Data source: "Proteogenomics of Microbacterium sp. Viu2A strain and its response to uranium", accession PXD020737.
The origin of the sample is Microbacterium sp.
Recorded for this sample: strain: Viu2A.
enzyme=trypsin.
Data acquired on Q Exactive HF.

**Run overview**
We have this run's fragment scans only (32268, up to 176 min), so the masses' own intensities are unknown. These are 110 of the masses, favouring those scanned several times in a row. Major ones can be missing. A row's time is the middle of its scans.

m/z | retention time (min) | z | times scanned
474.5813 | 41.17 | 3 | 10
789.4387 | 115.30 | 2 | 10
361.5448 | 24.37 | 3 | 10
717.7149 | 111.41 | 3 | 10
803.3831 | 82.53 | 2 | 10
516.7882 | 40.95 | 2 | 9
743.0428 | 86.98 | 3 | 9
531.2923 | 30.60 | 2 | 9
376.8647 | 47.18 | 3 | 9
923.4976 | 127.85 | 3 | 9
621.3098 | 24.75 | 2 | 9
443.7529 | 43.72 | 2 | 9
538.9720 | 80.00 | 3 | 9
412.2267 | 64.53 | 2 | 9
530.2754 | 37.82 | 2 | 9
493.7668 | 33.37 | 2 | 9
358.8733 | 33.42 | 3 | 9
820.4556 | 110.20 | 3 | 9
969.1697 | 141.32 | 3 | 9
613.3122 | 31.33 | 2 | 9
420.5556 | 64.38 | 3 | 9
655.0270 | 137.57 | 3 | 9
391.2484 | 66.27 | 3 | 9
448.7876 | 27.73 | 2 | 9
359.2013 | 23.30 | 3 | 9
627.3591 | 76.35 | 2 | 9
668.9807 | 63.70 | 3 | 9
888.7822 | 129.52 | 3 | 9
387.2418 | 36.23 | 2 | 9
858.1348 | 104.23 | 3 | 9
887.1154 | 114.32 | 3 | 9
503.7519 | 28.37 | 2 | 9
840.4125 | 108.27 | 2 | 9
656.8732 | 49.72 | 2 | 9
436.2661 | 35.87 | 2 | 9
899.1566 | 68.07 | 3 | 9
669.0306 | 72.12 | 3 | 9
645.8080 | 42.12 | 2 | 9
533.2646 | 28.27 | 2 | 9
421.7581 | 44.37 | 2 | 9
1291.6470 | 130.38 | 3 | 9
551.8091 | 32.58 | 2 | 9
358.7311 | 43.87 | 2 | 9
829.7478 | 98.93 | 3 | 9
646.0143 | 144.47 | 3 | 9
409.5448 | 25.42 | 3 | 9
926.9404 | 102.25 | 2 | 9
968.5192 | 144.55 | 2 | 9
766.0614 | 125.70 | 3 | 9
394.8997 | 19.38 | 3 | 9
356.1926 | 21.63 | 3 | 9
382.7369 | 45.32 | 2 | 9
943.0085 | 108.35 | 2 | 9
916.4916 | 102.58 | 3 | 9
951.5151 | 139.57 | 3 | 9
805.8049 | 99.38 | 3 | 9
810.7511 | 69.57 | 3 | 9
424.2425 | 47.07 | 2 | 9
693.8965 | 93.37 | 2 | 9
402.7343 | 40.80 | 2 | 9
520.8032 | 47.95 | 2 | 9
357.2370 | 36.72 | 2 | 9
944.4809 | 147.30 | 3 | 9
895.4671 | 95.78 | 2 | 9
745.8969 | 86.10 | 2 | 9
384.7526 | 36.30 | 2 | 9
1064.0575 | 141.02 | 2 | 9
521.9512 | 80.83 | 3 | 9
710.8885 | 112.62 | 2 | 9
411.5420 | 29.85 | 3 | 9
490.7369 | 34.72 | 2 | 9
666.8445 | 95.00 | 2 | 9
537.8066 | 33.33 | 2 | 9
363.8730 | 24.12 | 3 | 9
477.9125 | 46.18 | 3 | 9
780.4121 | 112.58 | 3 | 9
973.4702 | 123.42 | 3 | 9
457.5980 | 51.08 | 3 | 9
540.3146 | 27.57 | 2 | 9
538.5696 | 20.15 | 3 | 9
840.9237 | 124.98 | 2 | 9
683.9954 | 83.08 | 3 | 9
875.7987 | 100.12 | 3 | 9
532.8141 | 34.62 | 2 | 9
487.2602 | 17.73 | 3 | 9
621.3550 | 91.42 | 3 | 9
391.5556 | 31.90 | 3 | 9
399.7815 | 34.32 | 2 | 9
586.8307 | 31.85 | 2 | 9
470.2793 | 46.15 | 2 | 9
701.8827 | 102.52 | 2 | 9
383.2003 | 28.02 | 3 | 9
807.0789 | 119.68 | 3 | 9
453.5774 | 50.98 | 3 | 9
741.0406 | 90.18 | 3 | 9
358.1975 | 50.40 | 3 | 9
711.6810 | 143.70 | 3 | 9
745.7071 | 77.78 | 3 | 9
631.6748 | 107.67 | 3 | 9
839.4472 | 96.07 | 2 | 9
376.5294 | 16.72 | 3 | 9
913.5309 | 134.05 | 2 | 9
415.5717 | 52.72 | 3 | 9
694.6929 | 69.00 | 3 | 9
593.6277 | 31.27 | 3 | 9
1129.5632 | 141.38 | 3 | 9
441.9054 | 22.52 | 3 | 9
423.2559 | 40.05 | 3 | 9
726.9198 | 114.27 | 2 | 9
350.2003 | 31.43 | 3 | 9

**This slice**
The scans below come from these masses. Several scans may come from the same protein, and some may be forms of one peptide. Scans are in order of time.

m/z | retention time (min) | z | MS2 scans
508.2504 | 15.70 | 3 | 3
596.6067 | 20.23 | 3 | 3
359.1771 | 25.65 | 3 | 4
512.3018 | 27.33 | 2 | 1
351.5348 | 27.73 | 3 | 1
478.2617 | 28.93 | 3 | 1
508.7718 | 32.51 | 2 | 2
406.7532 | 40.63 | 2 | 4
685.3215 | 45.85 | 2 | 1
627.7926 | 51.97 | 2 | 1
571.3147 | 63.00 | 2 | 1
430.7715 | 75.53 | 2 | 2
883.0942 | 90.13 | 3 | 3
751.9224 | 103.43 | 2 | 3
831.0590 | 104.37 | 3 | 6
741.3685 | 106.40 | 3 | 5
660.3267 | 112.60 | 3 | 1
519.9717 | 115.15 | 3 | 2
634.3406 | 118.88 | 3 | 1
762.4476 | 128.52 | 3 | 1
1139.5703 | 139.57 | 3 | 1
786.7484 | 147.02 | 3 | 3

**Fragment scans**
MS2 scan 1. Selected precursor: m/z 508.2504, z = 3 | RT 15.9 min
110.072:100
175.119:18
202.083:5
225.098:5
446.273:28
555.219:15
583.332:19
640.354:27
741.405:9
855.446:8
Proposed peptide: HSNTDLNTGHGTIR (confidence 99%)
Matched peaks: H immonium = 110.072 | y4+ = 446.273 | y6+ = 640.354 | y5+ = 583.332 | y1+ = 175.119 | b5+ = 555.219 | y7+ = 741.405 | y8+ = 855.446 | internal SN = 202.083 | b2+ = 225.098

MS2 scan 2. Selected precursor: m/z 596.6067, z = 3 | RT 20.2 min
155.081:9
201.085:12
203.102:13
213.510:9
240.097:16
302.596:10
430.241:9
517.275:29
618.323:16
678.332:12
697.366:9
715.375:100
Proposed peptide: TEQEEQAEQPTSSAPR (confidence 90%)
Matched peaks: y7+ = 715.375 | y5+ = 517.275 | y6+ = 618.323 | a2+ = 203.102 | internal AE = 201.085 | y7-H2O+ = 697.366 | y4+ = 430.241

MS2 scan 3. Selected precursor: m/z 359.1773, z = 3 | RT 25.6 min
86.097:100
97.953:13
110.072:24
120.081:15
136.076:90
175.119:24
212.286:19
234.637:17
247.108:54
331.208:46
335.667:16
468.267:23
Proposed peptide: EYLSDHGVR (confidence 99%)
Matched peaks: L/I immonium = 86.097 | Y immonium = 136.076 | y3+ = 331.208 | H immonium = 110.072 | y1+ = 175.119 | y4+ = 468.267 | y4++ = 234.637 | y6++ = 335.667

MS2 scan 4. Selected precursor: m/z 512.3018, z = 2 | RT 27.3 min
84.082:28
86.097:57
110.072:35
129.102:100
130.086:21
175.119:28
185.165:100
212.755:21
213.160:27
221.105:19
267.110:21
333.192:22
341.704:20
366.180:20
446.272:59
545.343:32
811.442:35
Proposed peptide: LVEHVIASR (confidence 99%)
Matched peaks: a2+ = 185.165 | y4+ = 446.272 | L/I immonium = 86.097 | H immonium = 110.072 | y7+ = 811.442 | y5+ = 545.343 | y1+ = 175.119 | b2+ = 213.160 | y3+ = 333.192 | internal EH = 267.110 | y6++ = 341.704 | internal VEH = 366.180

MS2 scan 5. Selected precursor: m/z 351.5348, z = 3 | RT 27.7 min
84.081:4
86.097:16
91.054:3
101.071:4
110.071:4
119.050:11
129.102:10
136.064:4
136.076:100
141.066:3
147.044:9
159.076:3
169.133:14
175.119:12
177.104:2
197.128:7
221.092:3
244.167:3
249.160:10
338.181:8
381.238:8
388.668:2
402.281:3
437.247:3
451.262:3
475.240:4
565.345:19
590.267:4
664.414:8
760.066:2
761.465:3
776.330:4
Proposed peptide: YGAPVYVRK (confidence 99%)
Matched peaks: Y immonium = 136.076 | y4+ = 565.345 | internal PV-CO = 169.133 | y1-H2O+ = 129.102 | y6++ = 381.238 | y5+ = 664.414 | internal PV = 197.128 | K-NH3 immonium = 84.081 | y3+ = 402.281 | b2+ = 221.092 | y6+ = 761.465

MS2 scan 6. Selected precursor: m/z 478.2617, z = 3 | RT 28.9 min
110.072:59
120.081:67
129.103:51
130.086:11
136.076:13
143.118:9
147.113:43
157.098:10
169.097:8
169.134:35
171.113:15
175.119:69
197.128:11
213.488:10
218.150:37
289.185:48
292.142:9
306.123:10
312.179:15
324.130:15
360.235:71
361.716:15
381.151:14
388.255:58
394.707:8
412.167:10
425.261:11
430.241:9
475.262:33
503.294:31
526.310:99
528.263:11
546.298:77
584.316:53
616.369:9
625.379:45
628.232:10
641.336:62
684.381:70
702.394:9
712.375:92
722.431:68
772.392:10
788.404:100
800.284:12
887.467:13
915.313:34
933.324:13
Proposed peptide: AGARVEFGVADGKR (confidence 99%)
Matched peaks: b8+ = 788.404 | y5+ = 546.298 | y3+ = 360.235 | y7-H2O+ = 684.381 | y1+ = 175.119 | F immonium = 120.081 | b6+ = 584.316 | y4+ = 475.262 | b9+ = 887.467 | b11-H2O++ = 528.263 | y7+ = 702.394 | b8++ = 394.707
Probable second peptide in the scan: LRDAAGGAPVTLHR (3+, m/z 478.60): y2+ = 312.179 | y3+ = 425.261 | y4+ = 526.310 | y5+ = 625.379 | b7+ = 641.336 | b8+ = 712.375 | y6+ = 722.431

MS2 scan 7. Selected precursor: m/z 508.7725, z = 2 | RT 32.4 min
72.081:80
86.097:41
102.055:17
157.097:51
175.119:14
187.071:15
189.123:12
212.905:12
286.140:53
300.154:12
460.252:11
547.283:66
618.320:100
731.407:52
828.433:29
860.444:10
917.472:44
Proposed peptide: VGELASGVER (confidence 99%)
Matched peaks: y6+ = 618.320 | V immonium = 72.081 | y5+ = 547.283 | b3+ = 286.140 | y7+ = 731.407 | b2+ = 157.097 | y9+ = 917.472 | L/I immonium = 86.097 | E immonium = 102.055 | internal GE = 187.071 | y1+ = 175.119 | internal GEL = 300.154 | y4+ = 460.252 | y8+ = 860.444

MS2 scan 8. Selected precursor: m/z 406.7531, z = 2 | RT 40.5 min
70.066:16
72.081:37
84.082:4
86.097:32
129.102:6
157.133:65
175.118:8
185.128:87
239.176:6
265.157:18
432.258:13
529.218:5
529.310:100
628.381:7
Proposed peptide: ALVPTGVR (confidence 99%)
Matched peaks: y5+ = 529.310 | b2+ = 185.128 | a2+ = 157.133 | V immonium = 72.081 | L/I immonium = 86.097 | y5++ = 265.157 | P immonium = 70.066 | y4+ = 432.258 | y1+ = 175.118 | y6+ = 628.381

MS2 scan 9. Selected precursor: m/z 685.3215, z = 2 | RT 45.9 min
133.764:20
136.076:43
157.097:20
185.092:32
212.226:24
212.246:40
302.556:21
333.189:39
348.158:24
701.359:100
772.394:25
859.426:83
Proposed peptide: SPYYSAPVGN(+0.98)GTR (confidence 98%)
Matched peaks: y7+ = 701.359 | y9+ = 859.426 | Y immonium = 136.076 | y3+ = 333.189 | b2+ = 185.092 | y8+ = 772.394 | b3+ = 348.158 | a2+ = 157.097

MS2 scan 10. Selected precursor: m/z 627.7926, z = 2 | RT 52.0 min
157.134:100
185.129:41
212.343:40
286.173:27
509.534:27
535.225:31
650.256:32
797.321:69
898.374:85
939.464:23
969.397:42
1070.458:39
Proposed peptide: ALTATFDEAC(+57.02)R (confidence 99%)
Matched peaks: a2+ = 157.134 | y7+ = 898.374 | y6+ = 797.321 | y8+ = 969.397 | b2+ = 185.129 | y9+ = 1070.458 | y5+ = 650.256 | y4+ = 535.225 | b3+ = 286.173

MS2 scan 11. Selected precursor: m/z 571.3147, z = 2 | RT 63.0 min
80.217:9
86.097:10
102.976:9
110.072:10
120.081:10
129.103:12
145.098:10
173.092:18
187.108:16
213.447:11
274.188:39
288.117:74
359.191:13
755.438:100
Proposed peptide: TADVPIVGDVR (confidence 90%)
Matched peaks: y7+ = 755.438 | b3+ = 288.117 | y2+ = 274.188 | b2+ = 173.092 | a2+ = 145.098 | L/I immonium = 86.097

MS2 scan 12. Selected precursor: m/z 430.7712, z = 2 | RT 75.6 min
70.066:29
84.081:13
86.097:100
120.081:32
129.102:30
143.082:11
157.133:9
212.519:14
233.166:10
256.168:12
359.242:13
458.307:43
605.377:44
Proposed peptide: AALFVALR (confidence 99%)
Matched peaks: L/I immonium = 86.097 | y5+ = 605.377 | y4+ = 458.307 | F immonium = 120.081 | y3+ = 359.242 | b3+ = 256.168 | b2+ = 143.082

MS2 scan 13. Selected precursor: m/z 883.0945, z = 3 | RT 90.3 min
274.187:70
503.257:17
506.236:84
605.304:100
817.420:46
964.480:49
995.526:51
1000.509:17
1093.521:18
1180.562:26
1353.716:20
Proposed peptide: RSFDVPPPVLDDESEFSQVNDVR (confidence 90%)
Matched peaks: b5+ = 605.304 | b4+ = 506.236 | y2+ = 274.187 | b9+ = 995.526 | y8+ = 964.480 | y7+ = 817.420 | y10+ = 1180.562 | y9+ = 1093.521 | y4+ = 503.257

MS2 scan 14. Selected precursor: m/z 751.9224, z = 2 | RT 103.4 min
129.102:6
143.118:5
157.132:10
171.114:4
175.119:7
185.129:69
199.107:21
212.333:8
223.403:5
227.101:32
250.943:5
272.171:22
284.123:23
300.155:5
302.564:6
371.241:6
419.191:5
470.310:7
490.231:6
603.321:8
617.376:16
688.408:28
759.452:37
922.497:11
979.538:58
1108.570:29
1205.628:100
Proposed peptide: IALPEGYAAFVVPR (confidence 99%)
Matched peaks: y11+ = 1205.628 | b2+ = 185.129 | y9+ = 979.538 | y7+ = 759.452 | internal PE = 227.101 | y10+ = 1108.570 | y6+ = 688.408 | internal PEG = 284.123 | y2+ = 272.171 | internal PE-CO = 199.107 | y5+ = 617.376 | a2+ = 157.132 | y11++ = 603.321 | y4+ = 470.310 | y1+ = 175.119 | y3+ = 371.241

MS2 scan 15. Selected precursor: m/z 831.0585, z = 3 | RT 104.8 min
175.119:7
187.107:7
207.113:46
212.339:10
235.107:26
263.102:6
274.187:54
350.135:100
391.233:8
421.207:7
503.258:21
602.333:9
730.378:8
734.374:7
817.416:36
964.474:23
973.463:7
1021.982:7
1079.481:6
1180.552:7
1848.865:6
Against scan 13, the neutral mass is about 156.11 Da lighter. Shared peaks include that scan's y2+, y4+, y7+, y8+ and y10+. Moved by the same mass: that scan's b4+ to 350.135 (b3+ here).
Proposed peptide: SFDVPPPVLDDESEFSQVNDVR (confidence 99%)
Matched peaks: b3+ = 350.135 | y2+ = 274.187 | a2+ = 207.113 | y7+ = 817.416 | b2+ = 235.107 | y8+ = 964.474 | y4+ = 503.258 | y5+ = 602.333 | internal VPPP = 391.233 | y6+ = 730.378 | y10+ = 1180.552 | y18++ = 1021.982 | y1+ = 175.119 | y17++ = 973.463 | y16+ = 1848.865 | internal FD = 263.102

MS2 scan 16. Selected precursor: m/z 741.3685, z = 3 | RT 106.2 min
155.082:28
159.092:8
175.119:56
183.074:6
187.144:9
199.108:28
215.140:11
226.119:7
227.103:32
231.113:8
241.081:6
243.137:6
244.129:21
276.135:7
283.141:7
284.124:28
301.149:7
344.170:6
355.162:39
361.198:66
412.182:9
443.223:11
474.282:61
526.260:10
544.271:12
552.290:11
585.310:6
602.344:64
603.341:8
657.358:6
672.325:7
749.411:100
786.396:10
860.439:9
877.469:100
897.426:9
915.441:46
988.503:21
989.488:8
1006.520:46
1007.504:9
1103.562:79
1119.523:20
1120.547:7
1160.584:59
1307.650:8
Proposed peptide: DKAQTLEEFGPEQFQLWR (confidence 99%)
Matched peaks: y6+ = 877.469 | y5+ = 749.411 | y8+ = 1103.562 | y2+ = 361.198 | y4+ = 602.344 | y3+ = 474.282 | y9+ = 1160.584 | y1+ = 175.119 | y7+ = 1006.520 | b8+ = 915.441 | internal PEQ = 355.162 | b2-NH3+ = 227.103 | internal GPE = 284.124 | internal GP = 155.082 | b2+ = 244.129 | y7-H2O+ = 988.503 | b10+ = 1119.523 | b5+ = 544.271 | y8++ = 552.290 | internal TL = 215.140 | b4+ = 443.223 | b7+ = 786.396 | b5-H2O+ = 526.260 | b8-H2O+ = 897.426 | y6-NH3+ = 860.439 | internal GPEQ = 412.182 | internal TL-CO = 187.144 | y10+ = 1307.650 | y7-NH3+ = 989.488 | W immonium = 159.092 | b2-H2O+ = 226.119 | internal AQT-H2O = 283.141 | internal AQT = 301.149 | internal QF = 276.135 | y2-NH3+ = 344.170 | y4-NH3+ = 585.310 | b6+ = 657.358

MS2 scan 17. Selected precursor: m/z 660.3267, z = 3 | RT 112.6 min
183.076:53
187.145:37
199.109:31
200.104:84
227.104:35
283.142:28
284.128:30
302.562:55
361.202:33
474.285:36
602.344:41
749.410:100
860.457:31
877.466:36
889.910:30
Relative to scan 16, the neutral mass is about 243.13 Da lighter. The peaks in common include scan 16's y2+, y3+, y4+, y5+ and y6+. Moved by the same mass: scan 16's b4+ to 200.104 (b2+ here).
Proposed peptide: AQTLEEFGPEQFQLWR (confidence 90%)
Matched peaks: y5+ = 749.410 | b2+ = 200.104 | b2-NH3+ = 183.076 | y4+ = 602.344 | y6+ = 877.466 | y3+ = 474.285 | internal PE = 227.104 | y2+ = 361.202 | internal PE-CO = 199.109 | y6-NH3+ = 860.457 | b3-NH3+ = 284.128 | b3-H2O+ = 283.142

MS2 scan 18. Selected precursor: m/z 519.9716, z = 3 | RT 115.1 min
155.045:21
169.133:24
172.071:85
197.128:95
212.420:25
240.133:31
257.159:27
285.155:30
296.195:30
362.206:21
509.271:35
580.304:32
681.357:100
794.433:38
Proposed peptide: GNIAPVVLLTAFSQK (confidence 99%)
Matched peaks: y6+ = 681.357 | internal PV = 197.128 | b2+ = 172.071 | y7+ = 794.433 | y4+ = 509.271 | y5+ = 580.304 | b3+ = 285.155 | internal PVV = 296.195 | a3+ = 257.159 | internal PV-CO = 169.133 | y3+ = 362.206 | b2-NH3+ = 155.045

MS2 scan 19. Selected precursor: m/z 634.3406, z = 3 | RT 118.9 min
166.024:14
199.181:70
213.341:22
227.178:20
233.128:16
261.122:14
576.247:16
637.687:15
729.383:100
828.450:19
Proposed peptide: LLPYWESAIVPDLEAGK (confidence 60%)
Matched peaks: y7+ = 729.383 | a2+ = 199.181 | b2+ = 227.178 | y8+ = 828.450 | internal PYWE = 576.247 | internal PY-CO = 233.128 | internal PY = 261.122

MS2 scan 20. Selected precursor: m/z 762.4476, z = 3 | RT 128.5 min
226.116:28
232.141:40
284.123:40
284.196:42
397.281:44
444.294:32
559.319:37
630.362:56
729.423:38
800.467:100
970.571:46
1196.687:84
Proposed peptide: ILGLLPQSPVAPEGIAVADLVGR (confidence 90%)
Matched peaks: y8+ = 800.467 | y12+ = 1196.687 | y6+ = 630.362 | y10+ = 970.571 | b4+ = 397.281 | b3+ = 284.196 | internal PEG = 284.123 | y2+ = 232.141 | y7+ = 729.423 | y5+ = 559.319 | y4+ = 444.294

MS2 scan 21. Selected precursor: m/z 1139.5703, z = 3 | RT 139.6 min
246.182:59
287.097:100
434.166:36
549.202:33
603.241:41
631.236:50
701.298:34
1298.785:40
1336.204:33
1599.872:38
Proposed peptide: DNGFDVVGEAGDGETAVALATELRPDLVIMDVK (confidence 60%)
Matched peaks: b3+ = 287.097 | y2+ = 246.182 | b6-NH3+ = 631.236 | y14+ = 1599.872 | b4+ = 434.166

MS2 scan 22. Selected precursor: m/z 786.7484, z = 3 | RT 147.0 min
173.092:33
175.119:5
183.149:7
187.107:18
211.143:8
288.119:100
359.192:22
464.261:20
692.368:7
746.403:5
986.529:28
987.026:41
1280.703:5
Proposed peptide: TADVPIVGDVRDVLTDLDAAFR (confidence 90%)
Matched peaks: b3+ = 288.119 | y18++ isotope = 987.026 | b2+ = 173.092 | y18++ = 986.529 | y4+ = 464.261 | internal PI = 211.143 | y6+ = 692.368 | internal PI-CO = 183.149 | y1+ = 175.119

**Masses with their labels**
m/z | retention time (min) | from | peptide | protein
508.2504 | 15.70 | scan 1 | HSNTDLNTGHGTIR | Acetolactate synthase (A0AAJ5SGX7)
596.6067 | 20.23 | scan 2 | TEQEEQAEQPTSSAPR | Response regulator (A0ACD4BCA7)
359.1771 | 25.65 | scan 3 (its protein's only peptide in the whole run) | EYLSDHGVR | Carbohydrate kinase PfkB domain-containing protein (A0AAD3ZXZ3) (rests on one peptide)
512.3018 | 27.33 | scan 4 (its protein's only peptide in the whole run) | LVEHVIASR | FHA domain-containing protein (A0AAD3X150) (rests on one peptide)
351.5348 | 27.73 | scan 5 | YGAPVYVRK | 4-hydroxy-3-methylbut-2-enyl diphosphate reductase (A0ACD4B2R6)
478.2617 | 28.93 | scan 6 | AGARVEFGVADGKR | Cold shock domain-containing protein (A0ACD4B3U5)
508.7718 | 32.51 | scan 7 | VGELASGVER | ABC transporter ATP-binding protein (A0AAJ5V975)
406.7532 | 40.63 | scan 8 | ALVPTGVR | dut
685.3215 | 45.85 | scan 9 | SPYYSAPVGN(+0.98)GTR | Uncharacterized protein (A0AAJ5VD53)
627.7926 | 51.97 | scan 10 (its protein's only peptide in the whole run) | ALTATFDEAC(+57.02)R | MarR family transcriptional regulator (A0AAD3X0H8) (rests on one peptide)
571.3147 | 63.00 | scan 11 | TADVPIVGDVR | Acetolactate synthase (A0AAJ5SGX7)
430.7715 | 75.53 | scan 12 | AALFVALR | Uncharacterized protein (A0AAJ5VD53)
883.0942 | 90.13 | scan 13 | RSFDVPPPVLDDESEFSQVNDVR | Phosphoglyceromutase (A0ACD4B3T7)
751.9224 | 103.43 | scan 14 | IALPEGYAAFVVPR | dut
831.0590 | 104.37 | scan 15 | SFDVPPPVLDDESEFSQVNDVR | Phosphoglyceromutase (A0ACD4B3T7)
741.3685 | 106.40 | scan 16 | DKAQTLEEFGPEQFQLWR | Phosphoglyceromutase (A0ACD4B3T7)
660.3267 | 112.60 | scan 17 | AQTLEEFGPEQFQLWR | Phosphoglyceromutase (A0ACD4B3T7)
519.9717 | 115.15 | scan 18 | GNIAPVVLLTAFSQK | Response regulator (A0ACD4BCA7)
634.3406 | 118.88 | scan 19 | LLPYWESAIVPDLEAGK (uncertain) | Phosphoglyceromutase (A0ACD4B3T7), if the peptide is right
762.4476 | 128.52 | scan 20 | ILGLLPQSPVAPEGIAVADLVGR | ABC transporter ATP-binding protein (A0ACD4B6V6)
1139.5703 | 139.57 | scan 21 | DNGFDVVGEAGDGETAVALATELRPDLVIMDVK (uncertain) | Response regulator (A0ACD4BCA7), if the peptide is right
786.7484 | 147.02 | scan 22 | TADVPIVGDVRDVLTDLDAAFR | Acetolactate synthase (A0AAJ5SGX7)

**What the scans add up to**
- Scans 1, 11 and 22: 3 peptides of Acetolactate synthase (PWF71_09400, A0AAJ5SGX7, Microbacterium maritypicum). These scans cover residues 331-352 and 509-522 of its 600 residues.
- Scans 2 and 18: 2 peptides of Response regulator (NMQ05_09030, A0ACD4BCA7, Microbacterium maritypicum). These scans cover residues 2-17 and 86-100 of its 206 residues. Scan 21 may belong here too.
- Scans 8 and 14: 2 peptides of dUTP diphosphatase (dut, A0ACD4BAU4, Microbacterium maritypicum). These scans cover residues 41-62 of its 157 residues.
- Scans 9 and 12: 2 peptides of Uncharacterized protein (PWF71_04930, A0AAJ5VD53, Microbacterium maritypicum). These scans cover residues 13-20 and 140-152 of its 240 residues.
- Scans 13, 15, 16 and 17: 4 peptides of Phosphoglyceromutase (NMQ05_13720, A0ACD4B3T7, Microbacterium maritypicum). These scans cover residues 100-140 of its 249 residues. Scan 19 may belong here too.